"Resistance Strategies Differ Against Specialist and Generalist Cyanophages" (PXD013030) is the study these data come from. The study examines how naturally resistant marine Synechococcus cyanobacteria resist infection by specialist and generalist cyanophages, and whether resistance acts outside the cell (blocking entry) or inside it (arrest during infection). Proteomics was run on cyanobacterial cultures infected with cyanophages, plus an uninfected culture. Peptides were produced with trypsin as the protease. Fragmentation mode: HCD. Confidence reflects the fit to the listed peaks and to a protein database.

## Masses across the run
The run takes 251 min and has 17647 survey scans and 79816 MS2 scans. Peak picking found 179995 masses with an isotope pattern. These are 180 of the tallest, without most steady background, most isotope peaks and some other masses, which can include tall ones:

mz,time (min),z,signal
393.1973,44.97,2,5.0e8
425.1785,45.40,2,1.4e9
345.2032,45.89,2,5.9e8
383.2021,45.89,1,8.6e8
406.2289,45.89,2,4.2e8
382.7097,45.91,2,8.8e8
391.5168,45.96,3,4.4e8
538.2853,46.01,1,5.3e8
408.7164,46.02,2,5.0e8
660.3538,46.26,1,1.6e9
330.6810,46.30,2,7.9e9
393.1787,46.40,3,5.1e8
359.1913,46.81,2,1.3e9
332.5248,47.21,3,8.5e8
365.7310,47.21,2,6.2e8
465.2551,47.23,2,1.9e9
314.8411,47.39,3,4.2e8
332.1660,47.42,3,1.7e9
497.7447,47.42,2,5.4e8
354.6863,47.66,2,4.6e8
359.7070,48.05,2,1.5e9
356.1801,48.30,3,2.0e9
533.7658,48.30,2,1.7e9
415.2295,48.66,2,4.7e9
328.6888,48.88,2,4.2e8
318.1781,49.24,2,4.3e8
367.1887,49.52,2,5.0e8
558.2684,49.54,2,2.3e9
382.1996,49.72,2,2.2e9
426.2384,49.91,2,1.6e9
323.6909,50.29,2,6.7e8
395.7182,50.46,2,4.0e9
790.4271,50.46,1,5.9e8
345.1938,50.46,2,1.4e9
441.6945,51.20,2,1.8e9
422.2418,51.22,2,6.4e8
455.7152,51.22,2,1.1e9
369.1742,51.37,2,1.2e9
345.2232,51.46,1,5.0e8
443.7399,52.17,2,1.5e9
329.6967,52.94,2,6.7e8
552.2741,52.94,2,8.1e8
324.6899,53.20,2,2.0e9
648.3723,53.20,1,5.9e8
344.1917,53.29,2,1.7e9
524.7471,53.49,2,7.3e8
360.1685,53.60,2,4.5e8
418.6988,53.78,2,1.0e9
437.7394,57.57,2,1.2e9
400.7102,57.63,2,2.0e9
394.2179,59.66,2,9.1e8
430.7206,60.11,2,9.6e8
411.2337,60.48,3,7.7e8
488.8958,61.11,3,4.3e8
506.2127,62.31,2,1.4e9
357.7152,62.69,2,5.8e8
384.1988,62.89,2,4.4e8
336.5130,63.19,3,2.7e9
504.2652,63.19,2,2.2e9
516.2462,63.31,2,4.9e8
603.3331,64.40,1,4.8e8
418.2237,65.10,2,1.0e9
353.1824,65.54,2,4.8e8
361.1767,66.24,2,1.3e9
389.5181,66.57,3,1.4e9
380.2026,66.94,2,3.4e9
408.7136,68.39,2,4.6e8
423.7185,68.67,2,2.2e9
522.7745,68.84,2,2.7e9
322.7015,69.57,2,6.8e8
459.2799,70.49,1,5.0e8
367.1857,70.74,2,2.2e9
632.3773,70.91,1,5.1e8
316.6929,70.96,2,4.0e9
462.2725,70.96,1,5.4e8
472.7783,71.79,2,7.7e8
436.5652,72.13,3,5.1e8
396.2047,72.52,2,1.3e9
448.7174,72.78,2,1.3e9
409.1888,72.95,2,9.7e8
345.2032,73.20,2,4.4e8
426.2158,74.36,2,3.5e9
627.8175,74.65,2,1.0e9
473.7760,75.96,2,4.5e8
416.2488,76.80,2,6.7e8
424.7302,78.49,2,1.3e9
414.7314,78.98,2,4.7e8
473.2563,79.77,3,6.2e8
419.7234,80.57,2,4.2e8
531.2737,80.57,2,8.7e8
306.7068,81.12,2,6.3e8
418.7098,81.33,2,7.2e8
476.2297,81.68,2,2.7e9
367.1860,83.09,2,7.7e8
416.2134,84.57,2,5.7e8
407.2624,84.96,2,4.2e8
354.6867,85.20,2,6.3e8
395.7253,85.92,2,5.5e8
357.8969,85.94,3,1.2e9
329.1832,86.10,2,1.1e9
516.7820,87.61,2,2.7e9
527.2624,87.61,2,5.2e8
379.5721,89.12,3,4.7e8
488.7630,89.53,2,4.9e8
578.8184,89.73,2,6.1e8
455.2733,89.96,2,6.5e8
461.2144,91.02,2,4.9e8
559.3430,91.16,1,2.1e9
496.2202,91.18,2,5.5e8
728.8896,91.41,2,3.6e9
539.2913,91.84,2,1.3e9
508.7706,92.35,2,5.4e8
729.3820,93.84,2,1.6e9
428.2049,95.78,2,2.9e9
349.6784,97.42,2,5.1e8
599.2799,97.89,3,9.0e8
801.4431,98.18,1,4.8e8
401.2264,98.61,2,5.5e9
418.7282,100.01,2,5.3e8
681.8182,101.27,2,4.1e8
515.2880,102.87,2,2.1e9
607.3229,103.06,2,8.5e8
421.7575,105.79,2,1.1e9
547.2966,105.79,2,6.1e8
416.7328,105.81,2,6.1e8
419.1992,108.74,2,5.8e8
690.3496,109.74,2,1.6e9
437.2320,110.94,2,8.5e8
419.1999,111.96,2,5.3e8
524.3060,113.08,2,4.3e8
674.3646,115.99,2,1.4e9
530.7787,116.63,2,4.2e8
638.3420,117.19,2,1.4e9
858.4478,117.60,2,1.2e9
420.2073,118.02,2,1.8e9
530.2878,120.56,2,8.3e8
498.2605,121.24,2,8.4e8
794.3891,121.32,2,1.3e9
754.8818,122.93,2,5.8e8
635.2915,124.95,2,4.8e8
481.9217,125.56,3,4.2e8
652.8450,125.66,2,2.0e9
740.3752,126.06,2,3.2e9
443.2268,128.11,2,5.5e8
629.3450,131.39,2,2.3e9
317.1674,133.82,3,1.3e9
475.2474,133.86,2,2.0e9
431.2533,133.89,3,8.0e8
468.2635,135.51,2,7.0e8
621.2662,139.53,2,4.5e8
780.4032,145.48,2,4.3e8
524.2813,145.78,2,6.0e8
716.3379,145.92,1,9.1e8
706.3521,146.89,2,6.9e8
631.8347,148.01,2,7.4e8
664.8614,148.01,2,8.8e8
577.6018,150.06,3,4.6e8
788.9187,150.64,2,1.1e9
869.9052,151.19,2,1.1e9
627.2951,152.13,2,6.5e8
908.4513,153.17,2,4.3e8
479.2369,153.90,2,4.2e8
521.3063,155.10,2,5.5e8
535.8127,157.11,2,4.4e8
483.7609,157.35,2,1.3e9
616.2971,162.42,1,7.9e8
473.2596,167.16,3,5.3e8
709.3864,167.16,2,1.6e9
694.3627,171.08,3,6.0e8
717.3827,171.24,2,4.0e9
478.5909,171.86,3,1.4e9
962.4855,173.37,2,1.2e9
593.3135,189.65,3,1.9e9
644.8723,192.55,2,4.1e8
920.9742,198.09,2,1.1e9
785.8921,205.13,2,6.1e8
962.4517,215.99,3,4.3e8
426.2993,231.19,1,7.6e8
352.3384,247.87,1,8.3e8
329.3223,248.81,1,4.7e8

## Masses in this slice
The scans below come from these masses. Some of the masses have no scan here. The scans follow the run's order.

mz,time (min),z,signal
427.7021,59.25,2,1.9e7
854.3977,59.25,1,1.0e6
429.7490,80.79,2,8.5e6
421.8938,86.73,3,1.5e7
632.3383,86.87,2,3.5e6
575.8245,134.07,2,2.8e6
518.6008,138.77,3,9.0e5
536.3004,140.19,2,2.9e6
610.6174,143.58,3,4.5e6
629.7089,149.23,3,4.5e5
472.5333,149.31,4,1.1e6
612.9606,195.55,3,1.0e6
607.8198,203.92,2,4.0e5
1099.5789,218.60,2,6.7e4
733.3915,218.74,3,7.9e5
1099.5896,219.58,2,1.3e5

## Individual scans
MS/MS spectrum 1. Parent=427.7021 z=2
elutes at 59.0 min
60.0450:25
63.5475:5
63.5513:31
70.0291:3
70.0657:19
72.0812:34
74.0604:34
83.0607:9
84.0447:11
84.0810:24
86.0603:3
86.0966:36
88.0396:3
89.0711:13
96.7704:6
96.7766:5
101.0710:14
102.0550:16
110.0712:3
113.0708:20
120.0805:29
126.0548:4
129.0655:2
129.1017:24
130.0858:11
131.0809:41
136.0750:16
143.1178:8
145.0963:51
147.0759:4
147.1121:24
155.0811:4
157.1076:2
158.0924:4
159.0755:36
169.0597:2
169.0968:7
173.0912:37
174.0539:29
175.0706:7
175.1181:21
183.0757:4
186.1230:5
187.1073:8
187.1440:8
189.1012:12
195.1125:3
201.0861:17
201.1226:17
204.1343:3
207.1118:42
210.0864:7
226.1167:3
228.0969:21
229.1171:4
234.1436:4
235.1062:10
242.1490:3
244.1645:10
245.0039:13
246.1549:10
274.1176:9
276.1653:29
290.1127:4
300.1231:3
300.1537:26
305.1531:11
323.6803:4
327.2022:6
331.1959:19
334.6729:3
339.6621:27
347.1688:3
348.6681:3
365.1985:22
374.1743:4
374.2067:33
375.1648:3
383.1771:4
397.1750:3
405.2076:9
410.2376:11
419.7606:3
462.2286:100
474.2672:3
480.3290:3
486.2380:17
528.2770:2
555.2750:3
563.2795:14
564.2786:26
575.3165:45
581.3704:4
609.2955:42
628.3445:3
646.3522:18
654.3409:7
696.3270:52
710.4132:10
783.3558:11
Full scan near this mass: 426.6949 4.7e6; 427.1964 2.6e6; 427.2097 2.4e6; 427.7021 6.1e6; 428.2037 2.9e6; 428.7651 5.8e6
Possible identities:
1. ASSFGETR (confident)
What each peak is: 60.0450 = imm S | 74.0604 = imm T | 84.0447 = imm E-H2O | 102.0550 = imm E | 120.0805 = imm F | 131.0809 = a2 | 157.1076 = y1-H2O | 158.0924 = y1-NH3 | 159.0755 = b2 | 175.1181 = y1 | 228.0969 = b3-H2O | 276.1653 = y2 | 305.1531 = y5++ | 339.6621 = y6-H2O++ | 348.6681 = y6++ | 375.1648 = b4-H2O | 383.1771 = y7-H2O++ | 405.2076 = y3 | 462.2286 = y4 | 609.2955 = y5 | 696.3270 = y6 | 783.3558 = y7

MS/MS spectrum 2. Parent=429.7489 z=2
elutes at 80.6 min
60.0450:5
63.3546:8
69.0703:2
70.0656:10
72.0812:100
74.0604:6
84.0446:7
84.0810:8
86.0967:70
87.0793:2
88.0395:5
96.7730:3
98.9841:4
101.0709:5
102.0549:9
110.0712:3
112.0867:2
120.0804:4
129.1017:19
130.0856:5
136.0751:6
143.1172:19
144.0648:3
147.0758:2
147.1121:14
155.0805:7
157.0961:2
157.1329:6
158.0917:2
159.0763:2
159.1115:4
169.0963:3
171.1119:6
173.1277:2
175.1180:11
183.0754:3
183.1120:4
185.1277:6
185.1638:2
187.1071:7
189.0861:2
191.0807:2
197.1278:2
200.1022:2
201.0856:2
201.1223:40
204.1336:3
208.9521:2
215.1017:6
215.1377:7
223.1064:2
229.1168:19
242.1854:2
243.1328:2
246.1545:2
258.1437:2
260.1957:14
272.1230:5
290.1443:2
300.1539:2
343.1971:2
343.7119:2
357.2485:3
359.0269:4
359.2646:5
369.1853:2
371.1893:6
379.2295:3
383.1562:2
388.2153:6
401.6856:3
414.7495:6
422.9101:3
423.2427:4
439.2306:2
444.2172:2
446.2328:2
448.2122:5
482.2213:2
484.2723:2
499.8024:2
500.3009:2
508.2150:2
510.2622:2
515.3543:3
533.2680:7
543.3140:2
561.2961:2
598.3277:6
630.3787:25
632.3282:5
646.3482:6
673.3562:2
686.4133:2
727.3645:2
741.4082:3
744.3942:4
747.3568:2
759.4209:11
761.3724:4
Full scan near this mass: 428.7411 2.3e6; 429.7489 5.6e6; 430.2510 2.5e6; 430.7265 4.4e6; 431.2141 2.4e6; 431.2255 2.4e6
Possible identities:
1. VEN[Deamidated]GVVIK (confident)
What each peak is: 72.0812 = imm V | 84.0446 = imm E-H2O | 84.0810 = imm K-NH3 | 86.0967 = imm L/I | 102.0549 = imm E | 129.1017 = y1-H2O | 130.0856 = y1-NH3 | 147.1121 = y1 | 157.0961 = int. GV | 201.1223 = a2 | 229.1168 = b2 | 242.1854 = y2-H2O | 260.1957 = y2 | 272.1230 = int. N[Deamidated]GV | 359.2646 = y3 | 371.1893 = int. N[Deamidated]GVV | 383.1562 = b4-H2O | 482.2213 = b5-H2O | 515.3543 = y5 | 630.3787 = y6 | 741.4082 = y7-H2O | 759.4209 = y7

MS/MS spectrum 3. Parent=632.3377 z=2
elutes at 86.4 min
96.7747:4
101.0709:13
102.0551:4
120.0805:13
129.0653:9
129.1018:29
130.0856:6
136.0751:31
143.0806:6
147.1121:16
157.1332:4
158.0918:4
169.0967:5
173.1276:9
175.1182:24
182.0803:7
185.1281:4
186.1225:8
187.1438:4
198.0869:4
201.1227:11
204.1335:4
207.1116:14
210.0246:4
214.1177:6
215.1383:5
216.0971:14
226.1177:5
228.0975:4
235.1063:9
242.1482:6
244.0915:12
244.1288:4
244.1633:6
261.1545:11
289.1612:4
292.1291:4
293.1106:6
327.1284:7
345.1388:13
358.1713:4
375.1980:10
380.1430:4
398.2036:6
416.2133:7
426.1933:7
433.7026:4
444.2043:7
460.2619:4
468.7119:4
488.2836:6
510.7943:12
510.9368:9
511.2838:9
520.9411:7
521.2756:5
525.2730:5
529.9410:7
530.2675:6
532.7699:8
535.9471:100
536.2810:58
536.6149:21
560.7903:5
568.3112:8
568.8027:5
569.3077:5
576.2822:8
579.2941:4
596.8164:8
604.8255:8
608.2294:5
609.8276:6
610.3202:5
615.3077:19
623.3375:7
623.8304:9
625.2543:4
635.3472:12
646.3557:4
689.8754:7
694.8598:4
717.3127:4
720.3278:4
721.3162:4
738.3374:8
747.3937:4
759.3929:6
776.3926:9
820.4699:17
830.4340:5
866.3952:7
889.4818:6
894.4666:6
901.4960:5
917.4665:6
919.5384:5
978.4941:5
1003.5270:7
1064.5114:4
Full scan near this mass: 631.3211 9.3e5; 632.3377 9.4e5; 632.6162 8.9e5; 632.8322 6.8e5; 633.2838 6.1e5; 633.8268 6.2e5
Possible identities:
1. AGDTVK[Carbamidomethyl]FINNK (probable)
What each peak is: 101.0709 = a2 | 120.0805 = imm F | 129.0653 = b2 | 129.1018 = y1-H2O | 130.0856 = y1-NH3 | 147.1121 = y1 | 216.0971 = a3 | 244.0915 = b3 | 244.1288 = y2-NH3 | 261.1545 = y2 | 327.1284 = b4-H2O | 345.1388 = b4 | 358.1713 = y3-NH3 | 375.1980 = y3 | 416.2133 = a5 | 426.1933 = b5-H2O | 444.2043 = b5 | 488.2836 = y4 | 510.7943 = y8++ | 568.3112 = y9++ | 596.8164 = y10++ | 623.3375 = precursor-H2O++ | 623.8304 = precursor-NH3++ | 635.3472 = y5 | 776.3926 = b7 | 820.4699 = y6 | 889.4818 = b8 | 919.5384 = y7 | 1003.5270 = b9

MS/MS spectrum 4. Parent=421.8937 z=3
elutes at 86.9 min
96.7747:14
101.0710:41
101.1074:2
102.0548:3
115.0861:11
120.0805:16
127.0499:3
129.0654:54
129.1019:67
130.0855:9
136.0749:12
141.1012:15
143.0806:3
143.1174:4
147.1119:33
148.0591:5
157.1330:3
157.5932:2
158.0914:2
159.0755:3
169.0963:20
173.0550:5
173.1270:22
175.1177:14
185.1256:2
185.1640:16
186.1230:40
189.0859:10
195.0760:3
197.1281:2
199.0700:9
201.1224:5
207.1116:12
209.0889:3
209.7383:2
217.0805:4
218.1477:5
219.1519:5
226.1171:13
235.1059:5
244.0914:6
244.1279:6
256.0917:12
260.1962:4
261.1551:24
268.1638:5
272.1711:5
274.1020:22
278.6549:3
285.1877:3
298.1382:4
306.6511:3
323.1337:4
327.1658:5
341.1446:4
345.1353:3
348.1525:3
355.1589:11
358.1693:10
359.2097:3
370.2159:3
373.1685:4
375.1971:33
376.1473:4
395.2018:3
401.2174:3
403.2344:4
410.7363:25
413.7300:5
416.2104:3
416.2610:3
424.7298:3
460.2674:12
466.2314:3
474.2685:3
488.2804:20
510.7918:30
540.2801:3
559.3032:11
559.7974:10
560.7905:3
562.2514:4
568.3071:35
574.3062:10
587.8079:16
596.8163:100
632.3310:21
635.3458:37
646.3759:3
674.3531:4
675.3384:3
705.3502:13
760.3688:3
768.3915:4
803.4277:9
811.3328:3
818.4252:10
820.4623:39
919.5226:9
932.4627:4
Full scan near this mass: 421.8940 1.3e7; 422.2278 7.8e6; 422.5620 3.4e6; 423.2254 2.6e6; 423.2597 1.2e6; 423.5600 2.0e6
Same neutral mass as scan 3, at another charge. The peaks in common include scan 3's y3, y4, y5, y6, y7, y8++, y9++ and y10++.
Possible identities:
1. AGDTVK[Carbamidomethyl]FINNK (probable)
What each peak is: 101.0710 = a2 | 101.1074 = imm K | 120.0805 = imm F | 129.0654 = b2 | 129.1019 = y1-H2O | 130.0855 = y1-NH3 | 147.1119 = y1 | 173.0550 = int. GD | 173.1270 = int. TV-CO | 189.0859 = int. DT-CO | 199.0700 = int. DT-H2O | 201.1224 = int. TV | 217.0805 = int. DT | 244.0914 = b3 | 244.1279 = y2-NH3 | 256.0917 = int. GDT-H2O | 261.1551 = y2 | 274.1020 = int. GDT | 285.1877 = int. VK[Carbamidomethyl] | 306.6511 = b6-NH3++ | 345.1353 = b4 | 358.1693 = y3-NH3 | 373.1685 = int. GDTV | 375.1971 = y3 | 410.7363 = y6++ | 416.2104 = precursor-NH3+++ | 460.2674 = y7++ | 488.2804 = y4 | 510.7918 = y8++ | 559.3032 = y9-H2O++ | 559.7974 = y9-NH3++ | 568.3071 = y9++ | 587.8079 = y10-H2O++ | 596.8163 = y10++ | 632.3310 = precursor++ | 635.3458 = y5 | 803.4277 = y6-NH3 | 820.4623 = y6 | 919.5226 = y7

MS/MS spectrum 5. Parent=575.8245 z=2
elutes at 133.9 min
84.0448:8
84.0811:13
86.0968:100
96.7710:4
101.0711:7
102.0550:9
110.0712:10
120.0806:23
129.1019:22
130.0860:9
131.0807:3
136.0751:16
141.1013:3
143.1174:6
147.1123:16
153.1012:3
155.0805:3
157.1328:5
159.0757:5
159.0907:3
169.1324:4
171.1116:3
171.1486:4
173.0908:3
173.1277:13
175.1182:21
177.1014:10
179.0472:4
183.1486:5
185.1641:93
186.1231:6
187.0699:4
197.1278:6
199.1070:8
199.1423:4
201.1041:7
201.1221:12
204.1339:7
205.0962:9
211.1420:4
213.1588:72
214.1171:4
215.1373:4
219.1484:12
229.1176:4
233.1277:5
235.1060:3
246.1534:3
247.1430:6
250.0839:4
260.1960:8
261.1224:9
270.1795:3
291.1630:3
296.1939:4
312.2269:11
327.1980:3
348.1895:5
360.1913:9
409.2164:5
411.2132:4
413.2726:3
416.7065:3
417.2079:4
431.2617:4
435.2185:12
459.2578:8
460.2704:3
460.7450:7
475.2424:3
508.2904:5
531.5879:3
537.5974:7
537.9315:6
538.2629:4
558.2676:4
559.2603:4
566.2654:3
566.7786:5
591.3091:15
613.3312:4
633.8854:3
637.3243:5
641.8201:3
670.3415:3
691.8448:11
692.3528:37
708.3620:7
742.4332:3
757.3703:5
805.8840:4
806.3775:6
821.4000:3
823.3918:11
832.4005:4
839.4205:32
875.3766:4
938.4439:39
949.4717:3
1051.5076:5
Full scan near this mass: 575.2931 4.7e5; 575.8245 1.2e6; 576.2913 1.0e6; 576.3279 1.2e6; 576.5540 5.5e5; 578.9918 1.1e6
Possible identities:
1. LVVFTGVSGSGK (confident)
What each peak is: 84.0811 = imm K-NH3 | 86.0968 = imm L/I | 120.0806 = imm F | 129.1019 = y1-H2O | 130.0860 = y1-NH3 | 131.0807 = int. TG-CO | 147.1123 = y1 | 159.0757 = int. TG | 171.1486 = int. VV-CO | 185.1641 = a2 | 186.1231 = y2-H2O | 199.1423 = int. VV | 204.1339 = y2 | 213.1588 = b2 | 219.1484 = int. VF-CO | 247.1430 = int. VF | 291.1630 = y3 | 312.2269 = b3 | 348.1895 = y4 | 411.2132 = y9-H2O++ | 417.2079 = y5-H2O | 435.2185 = y5 | 460.7450 = y10-H2O++ | 591.3091 = y7 | 692.3528 = y8 | 821.4000 = y9-H2O | 839.4205 = y9
Likely also present: VLDDAEVFSR, 2+, precursor 575.79. Ions: 175.1182 = y1 | 409.2164 = y3 | 637.3243 = y5 | 708.3620 = y6 | 823.3918 = y7 | 1051.5076 = y9

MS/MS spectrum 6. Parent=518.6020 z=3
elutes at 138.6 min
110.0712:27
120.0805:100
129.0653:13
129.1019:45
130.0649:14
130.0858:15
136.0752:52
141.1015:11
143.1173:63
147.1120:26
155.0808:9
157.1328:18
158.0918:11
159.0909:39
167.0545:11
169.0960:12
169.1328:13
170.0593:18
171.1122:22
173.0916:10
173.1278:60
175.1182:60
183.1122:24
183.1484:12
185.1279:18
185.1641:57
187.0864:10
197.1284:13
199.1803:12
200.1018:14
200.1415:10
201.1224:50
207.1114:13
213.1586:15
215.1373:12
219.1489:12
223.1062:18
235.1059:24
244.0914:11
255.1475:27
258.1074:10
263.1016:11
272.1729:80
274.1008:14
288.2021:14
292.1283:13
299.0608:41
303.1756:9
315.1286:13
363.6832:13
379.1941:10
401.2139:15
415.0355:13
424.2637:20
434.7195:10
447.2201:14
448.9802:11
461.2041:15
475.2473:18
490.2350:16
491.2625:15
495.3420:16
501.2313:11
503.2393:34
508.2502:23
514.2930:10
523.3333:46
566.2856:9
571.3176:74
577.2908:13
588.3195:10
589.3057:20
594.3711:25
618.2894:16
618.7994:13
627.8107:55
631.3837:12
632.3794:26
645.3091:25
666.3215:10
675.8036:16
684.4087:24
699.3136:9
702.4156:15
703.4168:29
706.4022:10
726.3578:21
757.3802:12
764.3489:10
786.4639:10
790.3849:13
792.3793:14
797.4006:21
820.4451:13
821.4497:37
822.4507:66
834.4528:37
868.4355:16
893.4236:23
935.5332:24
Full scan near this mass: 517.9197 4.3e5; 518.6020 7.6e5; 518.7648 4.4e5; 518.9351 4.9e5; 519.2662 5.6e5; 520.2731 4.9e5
Possible identities:
1. WITGDIAAHVNSNR (probable)
What each peak is: 110.0712 = imm H | 158.0918 = y1-NH3 | 159.0909 = imm W | 175.1182 = y1 | 272.1729 = a2 | 274.1008 = int. TGD | 363.6832 = y6++ | 401.2139 = b3 | 434.7195 = y8++ | 490.2350 = y4 | 491.2625 = y9++ | 577.2908 = y11++ | 589.3057 = y5 | 618.7994 = y12-H2O++ | 627.8107 = y12++ | 726.3578 = y6 | 757.3802 = b7 | 797.4006 = y7 | 868.4355 = y8

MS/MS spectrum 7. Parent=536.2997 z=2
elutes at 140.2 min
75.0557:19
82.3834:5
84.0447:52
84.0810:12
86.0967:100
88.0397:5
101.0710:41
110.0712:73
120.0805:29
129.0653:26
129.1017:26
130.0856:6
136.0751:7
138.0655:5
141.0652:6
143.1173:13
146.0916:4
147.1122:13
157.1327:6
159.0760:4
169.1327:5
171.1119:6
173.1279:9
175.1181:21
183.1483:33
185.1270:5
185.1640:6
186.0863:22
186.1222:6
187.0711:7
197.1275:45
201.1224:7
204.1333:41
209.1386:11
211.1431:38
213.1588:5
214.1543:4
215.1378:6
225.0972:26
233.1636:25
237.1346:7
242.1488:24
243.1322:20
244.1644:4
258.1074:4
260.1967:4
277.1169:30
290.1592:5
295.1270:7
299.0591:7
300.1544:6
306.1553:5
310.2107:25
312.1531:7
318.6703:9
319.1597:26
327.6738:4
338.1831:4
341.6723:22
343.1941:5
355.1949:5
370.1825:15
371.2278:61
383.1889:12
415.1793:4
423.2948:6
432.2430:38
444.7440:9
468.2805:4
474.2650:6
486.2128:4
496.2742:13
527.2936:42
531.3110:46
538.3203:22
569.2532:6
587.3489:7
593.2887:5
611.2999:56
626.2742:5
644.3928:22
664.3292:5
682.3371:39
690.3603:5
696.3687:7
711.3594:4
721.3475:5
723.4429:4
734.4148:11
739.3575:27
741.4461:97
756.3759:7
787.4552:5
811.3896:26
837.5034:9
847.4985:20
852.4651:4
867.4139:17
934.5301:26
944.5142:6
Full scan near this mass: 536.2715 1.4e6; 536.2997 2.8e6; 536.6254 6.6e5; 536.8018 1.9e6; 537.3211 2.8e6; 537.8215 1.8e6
Possible identities:
1. HSLFLGIER (confident)
What each peak is: 84.0447 = imm E-H2O | 86.0967 = imm L/I | 110.0712 = imm H | 120.0805 = imm F | 175.1181 = y1 | 225.0972 = b2 | 300.1544 = int. GIE | 338.1831 = b3 | 474.2650 = y4 | 527.2936 = precursor-H2O++ | 587.3489 = y5 | 734.4148 = y6 | 847.4985 = y7 | 934.5301 = y8

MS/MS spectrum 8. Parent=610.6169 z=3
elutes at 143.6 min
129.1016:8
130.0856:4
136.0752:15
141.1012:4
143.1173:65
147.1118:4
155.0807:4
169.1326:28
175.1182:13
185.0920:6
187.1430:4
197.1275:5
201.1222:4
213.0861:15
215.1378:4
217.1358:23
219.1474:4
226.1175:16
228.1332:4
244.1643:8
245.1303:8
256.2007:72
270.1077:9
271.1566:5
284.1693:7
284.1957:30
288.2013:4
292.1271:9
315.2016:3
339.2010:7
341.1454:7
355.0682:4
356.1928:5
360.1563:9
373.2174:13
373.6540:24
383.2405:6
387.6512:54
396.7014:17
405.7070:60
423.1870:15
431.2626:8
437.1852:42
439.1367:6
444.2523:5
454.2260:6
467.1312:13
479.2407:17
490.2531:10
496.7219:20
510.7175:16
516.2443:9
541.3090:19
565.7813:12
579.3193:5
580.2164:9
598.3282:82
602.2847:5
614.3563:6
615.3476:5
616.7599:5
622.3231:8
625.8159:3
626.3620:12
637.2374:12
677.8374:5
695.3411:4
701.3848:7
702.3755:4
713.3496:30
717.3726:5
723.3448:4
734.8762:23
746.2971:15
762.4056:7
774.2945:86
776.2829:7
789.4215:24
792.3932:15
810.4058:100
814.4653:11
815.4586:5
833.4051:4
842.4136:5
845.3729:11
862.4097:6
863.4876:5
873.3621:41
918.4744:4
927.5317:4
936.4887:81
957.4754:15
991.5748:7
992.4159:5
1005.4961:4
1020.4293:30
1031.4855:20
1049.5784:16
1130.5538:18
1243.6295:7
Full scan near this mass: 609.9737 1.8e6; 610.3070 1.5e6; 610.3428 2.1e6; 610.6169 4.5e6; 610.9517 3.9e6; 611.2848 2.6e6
Possible identities:
1. C[Pyro-carbamidomethyl]DAHLGHVFPDGPAPTR (likely)
What each peak is: 155.0807 = int. GP | 175.1182 = y1 | 185.0920 = int. PD-CO | 213.0861 = int. PD | 226.1175 = int. GPA | 270.1077 = int. PDG | 271.1566 = y5++ | 341.1454 = int. DGPA | 356.1928 = y3-NH3 | 360.1563 = int. FPD | 373.2174 = y3 | 387.6512 = b7++ | 396.7014 = y8-H2O++ | 405.7070 = y8++ | 437.1852 = b8++ | 439.1367 = a4 | 444.2523 = y4 | 467.1312 = b4 | 479.2407 = y9++ | 510.7175 = b9++ | 541.3090 = y5 | 580.2164 = b5 | 598.3282 = y6 | 616.7599 = b11++ | 625.8159 = y12++ | 637.2374 = b6 | 695.3411 = y7-H2O | 713.3496 = y7 | 746.2971 = a7 | 774.2945 = b7 | 792.3932 = y8-H2O | 810.4058 = y8 | 845.3729 = a8 | 873.3621 = b8 | 957.4754 = y9 | 1020.4293 = b9

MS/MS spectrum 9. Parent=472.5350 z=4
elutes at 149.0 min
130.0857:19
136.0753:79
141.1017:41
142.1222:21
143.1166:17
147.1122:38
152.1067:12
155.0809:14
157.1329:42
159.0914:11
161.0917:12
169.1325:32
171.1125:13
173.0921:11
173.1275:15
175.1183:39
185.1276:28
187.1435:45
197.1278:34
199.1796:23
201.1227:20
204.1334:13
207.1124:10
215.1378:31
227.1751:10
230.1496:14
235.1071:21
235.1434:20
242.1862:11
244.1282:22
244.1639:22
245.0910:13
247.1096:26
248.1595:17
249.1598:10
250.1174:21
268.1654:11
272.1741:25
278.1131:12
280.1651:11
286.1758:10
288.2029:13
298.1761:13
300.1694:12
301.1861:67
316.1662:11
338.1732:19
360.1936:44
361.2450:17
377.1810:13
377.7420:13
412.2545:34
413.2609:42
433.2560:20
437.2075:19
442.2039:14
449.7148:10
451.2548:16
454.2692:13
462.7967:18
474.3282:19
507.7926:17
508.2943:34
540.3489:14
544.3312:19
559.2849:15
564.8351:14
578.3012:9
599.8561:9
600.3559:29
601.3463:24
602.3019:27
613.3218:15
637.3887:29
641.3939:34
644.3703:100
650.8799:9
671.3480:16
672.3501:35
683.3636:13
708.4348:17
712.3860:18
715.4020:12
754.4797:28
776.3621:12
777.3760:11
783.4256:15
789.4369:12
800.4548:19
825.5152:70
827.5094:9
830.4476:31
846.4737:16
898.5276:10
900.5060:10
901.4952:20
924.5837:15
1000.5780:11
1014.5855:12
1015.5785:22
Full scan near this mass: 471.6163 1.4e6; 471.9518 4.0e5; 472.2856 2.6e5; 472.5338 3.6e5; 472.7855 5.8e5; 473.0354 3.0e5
Possible identities:
1. IKPVTFNYVALTKPAPK (confident)
What each peak is: 130.0857 = y1-NH3 | 136.0753 = imm Y | 147.1122 = y1 | 242.1862 = b2 | 244.1639 = y2 | 268.1654 = int. ALT-H2O | 286.1758 = int. ALT | 298.1761 = y3-NH3 | 377.1810 = int. NYV | 377.7420 = y7++ | 412.2545 = y4 | 413.2609 = y8++ | 462.7967 = y9++ | 540.3489 = y5 | 544.3312 = y10++ | 559.2849 = int. PVTFN | 601.3463 = y11++ | 641.3939 = y6 | 754.4797 = y7 | 783.4256 = b7-NH3 | 800.4548 = b7 | 825.5152 = y8 | 924.5837 = y9

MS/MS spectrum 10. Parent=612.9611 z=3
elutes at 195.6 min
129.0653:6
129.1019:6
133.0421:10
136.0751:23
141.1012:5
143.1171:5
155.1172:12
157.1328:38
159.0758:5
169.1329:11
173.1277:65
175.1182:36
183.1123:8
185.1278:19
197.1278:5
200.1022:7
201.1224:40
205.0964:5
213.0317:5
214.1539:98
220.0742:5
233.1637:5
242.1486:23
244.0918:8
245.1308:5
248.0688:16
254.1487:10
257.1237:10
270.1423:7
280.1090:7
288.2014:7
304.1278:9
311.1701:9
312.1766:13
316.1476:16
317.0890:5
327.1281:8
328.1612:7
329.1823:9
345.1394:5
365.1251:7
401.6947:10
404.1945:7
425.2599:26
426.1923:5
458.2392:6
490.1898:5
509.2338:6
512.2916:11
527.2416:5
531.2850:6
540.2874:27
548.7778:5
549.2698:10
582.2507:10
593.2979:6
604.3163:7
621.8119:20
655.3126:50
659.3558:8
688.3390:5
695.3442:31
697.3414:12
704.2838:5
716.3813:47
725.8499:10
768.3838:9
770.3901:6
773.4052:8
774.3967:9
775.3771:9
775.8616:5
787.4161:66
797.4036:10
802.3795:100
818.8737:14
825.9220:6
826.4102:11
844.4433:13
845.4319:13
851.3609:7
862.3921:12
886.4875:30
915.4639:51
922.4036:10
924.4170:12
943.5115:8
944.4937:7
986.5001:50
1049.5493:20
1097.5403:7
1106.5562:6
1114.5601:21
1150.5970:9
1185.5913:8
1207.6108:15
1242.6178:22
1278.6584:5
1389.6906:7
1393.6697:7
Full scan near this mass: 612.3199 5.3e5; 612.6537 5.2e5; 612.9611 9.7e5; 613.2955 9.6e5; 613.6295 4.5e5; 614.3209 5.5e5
Possible identities:
1. LSSC[Carbamidomethyl]FGAQALFDDLHR (confident)
What each peak is: 129.0653 = int. GA | 133.0421 = imm C(cam) | 157.1328 = int. AL-CO | 173.1277 = a2 | 175.1182 = y1 | 183.1123 = b2-H2O | 185.1278 = int. AL | 200.1022 = int. AQ | 201.1224 = b2 | 205.0964 = int. FG | 220.0742 = int. SC[Carbamidomethyl]-CO | 248.0688 = int. SC[Carbamidomethyl] | 257.1237 = int. GAQ | 270.1423 = b3-H2O | 312.1766 = y2 | 328.1612 = y5++ | 365.1251 = int. C[Carbamidomethyl]FG | 401.6947 = y6++ | 425.2599 = y3 | 458.2392 = y7++ | 540.2874 = y4 | 548.7778 = y9-H2O++ | 549.2698 = y9-NH3++ | 593.2979 = y10++ | 621.8119 = y11++ | 655.3126 = y5 | 695.3442 = y12++ | 802.3795 = y6 | 818.8737 = y14++ | 851.3609 = b8 | 862.3921 = y15++ | 915.4639 = y7 | 922.4036 = b9 | 986.5001 = y8 | 1097.5403 = y9-NH3 | 1114.5601 = y9 | 1185.5913 = y10 | 1242.6178 = y11 | 1389.6906 = y12

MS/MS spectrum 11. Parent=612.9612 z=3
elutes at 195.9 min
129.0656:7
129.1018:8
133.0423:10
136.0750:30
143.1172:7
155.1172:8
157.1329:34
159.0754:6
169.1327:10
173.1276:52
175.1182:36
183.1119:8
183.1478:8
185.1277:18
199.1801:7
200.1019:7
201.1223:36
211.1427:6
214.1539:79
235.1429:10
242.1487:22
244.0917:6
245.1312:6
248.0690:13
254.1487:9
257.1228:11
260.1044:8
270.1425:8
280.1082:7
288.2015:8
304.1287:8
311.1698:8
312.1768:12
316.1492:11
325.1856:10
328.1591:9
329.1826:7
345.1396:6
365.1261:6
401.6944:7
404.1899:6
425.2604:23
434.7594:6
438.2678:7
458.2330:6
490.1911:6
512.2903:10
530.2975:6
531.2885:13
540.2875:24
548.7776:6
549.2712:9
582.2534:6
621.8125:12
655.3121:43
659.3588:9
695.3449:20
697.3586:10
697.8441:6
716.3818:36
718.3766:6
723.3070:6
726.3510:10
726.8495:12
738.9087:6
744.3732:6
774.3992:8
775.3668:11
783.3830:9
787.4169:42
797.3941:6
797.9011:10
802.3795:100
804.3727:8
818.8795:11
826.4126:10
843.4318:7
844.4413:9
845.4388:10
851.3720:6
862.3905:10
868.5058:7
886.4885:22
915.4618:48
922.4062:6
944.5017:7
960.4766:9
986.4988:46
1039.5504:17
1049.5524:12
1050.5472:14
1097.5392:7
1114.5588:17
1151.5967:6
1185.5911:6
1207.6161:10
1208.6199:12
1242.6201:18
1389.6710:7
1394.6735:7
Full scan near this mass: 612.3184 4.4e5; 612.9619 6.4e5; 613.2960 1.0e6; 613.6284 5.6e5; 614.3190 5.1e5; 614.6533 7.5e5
The same precursor as scan 10 and at about the same time. The peaks in common include scan 10's y9, y10, y11, y11++, y12, y12++, y14++ and y15++.
Possible identities:
1. LSSC[Carbamidomethyl]FGAQALFDDLHR (confident)
What each peak is: 129.0656 = int. GA | 133.0423 = imm C(cam) | 157.1329 = int. AL-CO | 173.1276 = a2 | 175.1182 = y1 | 183.1119 = b2-H2O | 185.1277 = int. AL | 200.1019 = int. AQ | 201.1223 = b2 | 248.0690 = int. SC[Carbamidomethyl] | 257.1228 = int. GAQ | 270.1425 = b3-H2O | 312.1768 = y2 | 328.1591 = y5++ | 365.1261 = int. C[Carbamidomethyl]FG | 401.6944 = y6++ | 404.1899 = int. FGAQ | 425.2604 = y3 | 458.2330 = y7++ | 540.2875 = y4 | 548.7776 = y9-H2O++ | 549.2712 = y9-NH3++ | 621.8125 = y11++ | 655.3121 = y5 | 695.3449 = y12++ | 723.3070 = b7 | 775.3668 = y13++ | 802.3795 = y6 | 818.8795 = y14++ | 851.3720 = b8 | 862.3905 = y15++ | 915.4618 = y7 | 922.4062 = b9 | 986.4988 = y8 | 1097.5392 = y9-NH3 | 1114.5588 = y9 | 1185.5911 = y10 | 1242.6201 = y11 | 1389.6710 = y12

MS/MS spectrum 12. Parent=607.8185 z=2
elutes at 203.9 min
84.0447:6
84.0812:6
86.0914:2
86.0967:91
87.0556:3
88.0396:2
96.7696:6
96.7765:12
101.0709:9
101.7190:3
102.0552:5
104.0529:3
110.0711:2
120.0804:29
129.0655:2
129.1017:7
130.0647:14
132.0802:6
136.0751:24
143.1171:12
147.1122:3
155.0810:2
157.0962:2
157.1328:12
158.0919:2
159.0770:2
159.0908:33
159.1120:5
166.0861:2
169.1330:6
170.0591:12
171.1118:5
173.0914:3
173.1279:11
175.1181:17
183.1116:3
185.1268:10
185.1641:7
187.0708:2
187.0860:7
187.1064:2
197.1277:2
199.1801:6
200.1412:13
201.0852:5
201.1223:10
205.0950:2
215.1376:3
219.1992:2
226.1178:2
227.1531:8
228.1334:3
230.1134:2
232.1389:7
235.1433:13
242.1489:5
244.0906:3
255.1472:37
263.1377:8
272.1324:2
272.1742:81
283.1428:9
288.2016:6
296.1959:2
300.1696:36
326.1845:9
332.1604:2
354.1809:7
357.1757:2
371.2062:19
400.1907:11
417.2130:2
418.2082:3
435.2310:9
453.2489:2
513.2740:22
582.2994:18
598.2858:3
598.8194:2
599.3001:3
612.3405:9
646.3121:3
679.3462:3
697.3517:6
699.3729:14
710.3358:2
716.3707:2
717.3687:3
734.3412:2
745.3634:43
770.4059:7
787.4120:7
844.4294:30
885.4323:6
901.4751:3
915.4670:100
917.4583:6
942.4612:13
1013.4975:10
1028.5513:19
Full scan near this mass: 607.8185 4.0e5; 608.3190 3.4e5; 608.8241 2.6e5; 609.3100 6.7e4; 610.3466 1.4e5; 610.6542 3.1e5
Possible identities:
1. WLAVYFYPR (confident)
What each peak is: 86.0967 = imm L/I | 120.0804 = imm F | 136.0751 = imm Y | 143.1171 = int. AV-CO | 157.1328 = int. LA-CO | 158.0919 = y1-NH3 | 159.0908 = imm W | 171.1118 = int. AV | 175.1181 = y1 | 185.1268 = int. LA | 235.1433 = int. VY-CO | 255.1472 = y2-NH3 | 263.1377 = int. VY | 283.1428 = y4-NH3++ | 300.1696 = b2 | 371.2062 = b3 | 418.2082 = y3-NH3 | 435.2310 = y3 | 582.2994 = y4 | 598.8194 = precursor-H2O++ | 599.3001 = precursor-NH3++ | 745.3634 = y5 | 844.4294 = y6 | 915.4670 = y7 | 1028.5513 = y8

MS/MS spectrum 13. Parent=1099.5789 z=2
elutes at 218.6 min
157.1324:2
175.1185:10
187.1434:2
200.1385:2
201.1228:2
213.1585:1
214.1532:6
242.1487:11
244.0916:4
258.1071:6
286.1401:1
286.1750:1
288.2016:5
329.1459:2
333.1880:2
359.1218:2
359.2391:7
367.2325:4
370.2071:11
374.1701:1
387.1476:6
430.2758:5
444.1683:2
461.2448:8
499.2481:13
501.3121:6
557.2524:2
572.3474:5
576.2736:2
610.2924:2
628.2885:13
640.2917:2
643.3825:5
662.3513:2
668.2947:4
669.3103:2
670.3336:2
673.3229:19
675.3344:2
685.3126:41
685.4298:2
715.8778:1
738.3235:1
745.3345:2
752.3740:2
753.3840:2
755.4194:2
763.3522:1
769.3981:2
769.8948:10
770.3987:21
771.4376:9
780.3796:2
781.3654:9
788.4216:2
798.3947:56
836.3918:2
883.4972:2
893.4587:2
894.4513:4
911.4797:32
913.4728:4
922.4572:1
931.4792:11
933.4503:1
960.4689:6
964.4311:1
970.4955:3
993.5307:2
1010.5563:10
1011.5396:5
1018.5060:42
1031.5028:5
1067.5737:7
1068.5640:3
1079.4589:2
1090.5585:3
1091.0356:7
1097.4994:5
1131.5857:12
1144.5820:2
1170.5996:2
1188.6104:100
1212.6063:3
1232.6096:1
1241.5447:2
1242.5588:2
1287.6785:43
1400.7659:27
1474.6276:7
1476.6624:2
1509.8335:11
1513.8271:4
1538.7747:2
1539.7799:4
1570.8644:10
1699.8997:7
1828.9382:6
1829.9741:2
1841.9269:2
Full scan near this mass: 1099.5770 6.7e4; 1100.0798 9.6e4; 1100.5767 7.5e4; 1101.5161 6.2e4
Possible identities:
1. [Carbamidomethyl]-LAQEEGLLVGISC[Carbamidomethyl]GAAAAAAIR (likely)
What each peak is: 175.1185 = y1 | 201.1228 = int. IS | 213.1585 = int. LV | 214.1532 = a2 | 242.1487 = b2 | 258.1071 = int. QE | 288.2016 = y2 | 329.1459 = int. AQE | 359.2391 = y3 | 370.2071 = b3 | 387.1476 = int. QEE | 430.2758 = y4 | 444.1683 = int. QEEG | 499.2481 = b4 | 501.3121 = y5 | 572.3474 = y6 | 628.2885 = b5 | 643.3825 = y7 | 685.3126 = b6 | 770.3987 = a7 | 771.4376 = y9 | 780.3796 = b7-H2O | 781.3654 = b7-NH3 | 798.3947 = b7 | 893.4587 = b8-H2O | 894.4513 = b8-NH3 | 911.4797 = b8 | 931.4792 = y10 | 970.4955 = y20-NH3++ | 993.5307 = b9-NH3 | 1010.5563 = b9 | 1018.5060 = y11 | 1067.5737 = b10 | 1131.5857 = y12 | 1170.5996 = y13-H2O | 1188.6104 = y13 | 1287.6785 = y14 | 1400.7659 = y15 | 1570.8644 = y17 | 1699.8997 = y18 | 1828.9382 = y19

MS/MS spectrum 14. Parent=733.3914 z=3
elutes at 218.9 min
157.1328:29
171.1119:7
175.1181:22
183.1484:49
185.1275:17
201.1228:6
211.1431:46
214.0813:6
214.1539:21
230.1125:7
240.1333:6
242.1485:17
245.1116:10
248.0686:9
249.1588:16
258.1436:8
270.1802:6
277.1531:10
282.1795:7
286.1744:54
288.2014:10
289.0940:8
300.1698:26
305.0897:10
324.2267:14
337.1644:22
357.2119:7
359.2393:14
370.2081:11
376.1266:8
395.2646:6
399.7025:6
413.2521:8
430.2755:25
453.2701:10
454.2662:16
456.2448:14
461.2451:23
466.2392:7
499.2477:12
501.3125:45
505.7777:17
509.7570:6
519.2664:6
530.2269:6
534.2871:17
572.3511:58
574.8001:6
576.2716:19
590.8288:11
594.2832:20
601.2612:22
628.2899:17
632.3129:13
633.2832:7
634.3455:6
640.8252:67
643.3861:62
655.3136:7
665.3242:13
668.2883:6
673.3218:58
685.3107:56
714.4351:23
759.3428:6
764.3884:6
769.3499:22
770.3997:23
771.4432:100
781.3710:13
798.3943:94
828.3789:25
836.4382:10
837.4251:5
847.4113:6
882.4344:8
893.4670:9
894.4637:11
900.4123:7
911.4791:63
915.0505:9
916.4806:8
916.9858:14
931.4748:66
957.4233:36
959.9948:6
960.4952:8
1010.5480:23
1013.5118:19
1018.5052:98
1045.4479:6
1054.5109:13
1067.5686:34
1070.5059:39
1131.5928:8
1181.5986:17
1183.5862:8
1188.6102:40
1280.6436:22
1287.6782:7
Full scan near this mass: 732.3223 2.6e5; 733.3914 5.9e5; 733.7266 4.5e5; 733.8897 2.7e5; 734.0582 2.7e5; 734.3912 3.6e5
Possible identities: none found

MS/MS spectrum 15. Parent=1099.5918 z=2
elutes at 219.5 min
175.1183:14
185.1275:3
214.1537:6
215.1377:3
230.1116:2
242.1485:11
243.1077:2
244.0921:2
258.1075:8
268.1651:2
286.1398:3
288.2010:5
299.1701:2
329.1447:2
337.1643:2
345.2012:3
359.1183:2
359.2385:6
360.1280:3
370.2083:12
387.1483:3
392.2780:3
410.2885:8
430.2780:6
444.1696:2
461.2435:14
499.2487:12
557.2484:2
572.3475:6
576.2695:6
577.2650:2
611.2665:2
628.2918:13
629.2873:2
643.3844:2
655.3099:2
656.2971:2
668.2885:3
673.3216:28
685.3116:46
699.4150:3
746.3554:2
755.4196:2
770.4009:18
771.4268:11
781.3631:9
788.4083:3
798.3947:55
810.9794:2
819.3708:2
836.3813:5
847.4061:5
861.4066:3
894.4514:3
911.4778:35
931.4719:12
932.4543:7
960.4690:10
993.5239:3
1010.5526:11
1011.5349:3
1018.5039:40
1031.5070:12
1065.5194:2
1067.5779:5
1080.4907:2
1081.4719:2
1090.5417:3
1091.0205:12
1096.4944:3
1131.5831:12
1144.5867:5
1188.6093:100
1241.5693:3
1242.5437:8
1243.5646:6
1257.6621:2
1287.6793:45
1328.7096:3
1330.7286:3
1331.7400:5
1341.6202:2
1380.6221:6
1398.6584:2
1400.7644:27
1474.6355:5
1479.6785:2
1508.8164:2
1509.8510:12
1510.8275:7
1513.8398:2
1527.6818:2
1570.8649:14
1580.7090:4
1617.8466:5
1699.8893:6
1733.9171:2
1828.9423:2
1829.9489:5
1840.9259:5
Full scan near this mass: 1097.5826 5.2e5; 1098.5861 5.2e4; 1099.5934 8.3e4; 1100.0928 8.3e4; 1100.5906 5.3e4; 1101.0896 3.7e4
Possible identities:
1. [Carbamidomethyl]-LAQEEGLLVGISC[Carbamidomethyl]GAAAAAAIR (possible)
What each peak is: 175.1183 = y1 | 185.1275 = int. AI | 214.1537 = a2 | 230.1116 = int. QE-CO | 242.1485 = b2 | 258.1075 = int. QE | 288.2010 = y2 | 329.1447 = int. AQE | 359.2385 = y3 | 370.2083 = b3 | 387.1483 = int. QEE | 430.2780 = y4 | 444.1696 = int. QEEG | 499.2487 = b4 | 572.3475 = y6 | 611.2665 = b5-NH3 | 628.2918 = b5 | 643.3844 = y7 | 668.2885 = b6-NH3 | 685.3116 = b6 | 770.4009 = a7 | 781.3631 = b7-NH3 | 798.3947 = b7 | 894.4514 = b8-NH3 | 911.4778 = b8 | 931.4719 = y10 | 993.5239 = b9-NH3 | 1010.5526 = b9 | 1018.5039 = y11 | 1067.5779 = b10 | 1131.5831 = y12 | 1188.6093 = y13 | 1287.6793 = y14 | 1400.7644 = y15 | 1513.8398 = y16 | 1570.8649 = y17 | 1828.9423 = y19 | 1829.9489 = y19 13C

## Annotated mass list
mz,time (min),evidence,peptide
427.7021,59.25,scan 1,ASSFGETR
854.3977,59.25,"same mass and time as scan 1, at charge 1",ASSFGETR
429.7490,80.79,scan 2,VEN[Deamidated]GVVIK
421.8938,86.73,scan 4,AGDTVK[Carbamidomethyl]FINNK
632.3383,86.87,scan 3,AGDTVK[Carbamidomethyl]FINNK
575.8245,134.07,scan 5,LVVFTGVSGSGK
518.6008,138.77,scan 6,WITGDIAAHVNSNR
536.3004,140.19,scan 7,HSLFLGIER
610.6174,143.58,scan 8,C[Pyro-carbamidomethyl]DAHLGHVFPDGPAPTR (uncertain)
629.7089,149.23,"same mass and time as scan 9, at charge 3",IKPVTFNYVALTKPAPK
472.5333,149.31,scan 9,IKPVTFNYVALTKPAPK
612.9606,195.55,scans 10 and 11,LSSC[Carbamidomethyl]FGAQALFDDLHR
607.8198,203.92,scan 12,WLAVYFYPR
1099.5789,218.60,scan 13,[Carbamidomethyl]-LAQEEGLLVGISC[Carbamidomethyl]GAAAAAAIR (uncertain)
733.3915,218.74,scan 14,unlabelled
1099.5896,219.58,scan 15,[Carbamidomethyl]-LAQEEGLLVGISC[Carbamidomethyl]GAAAAAAIR (only a guess)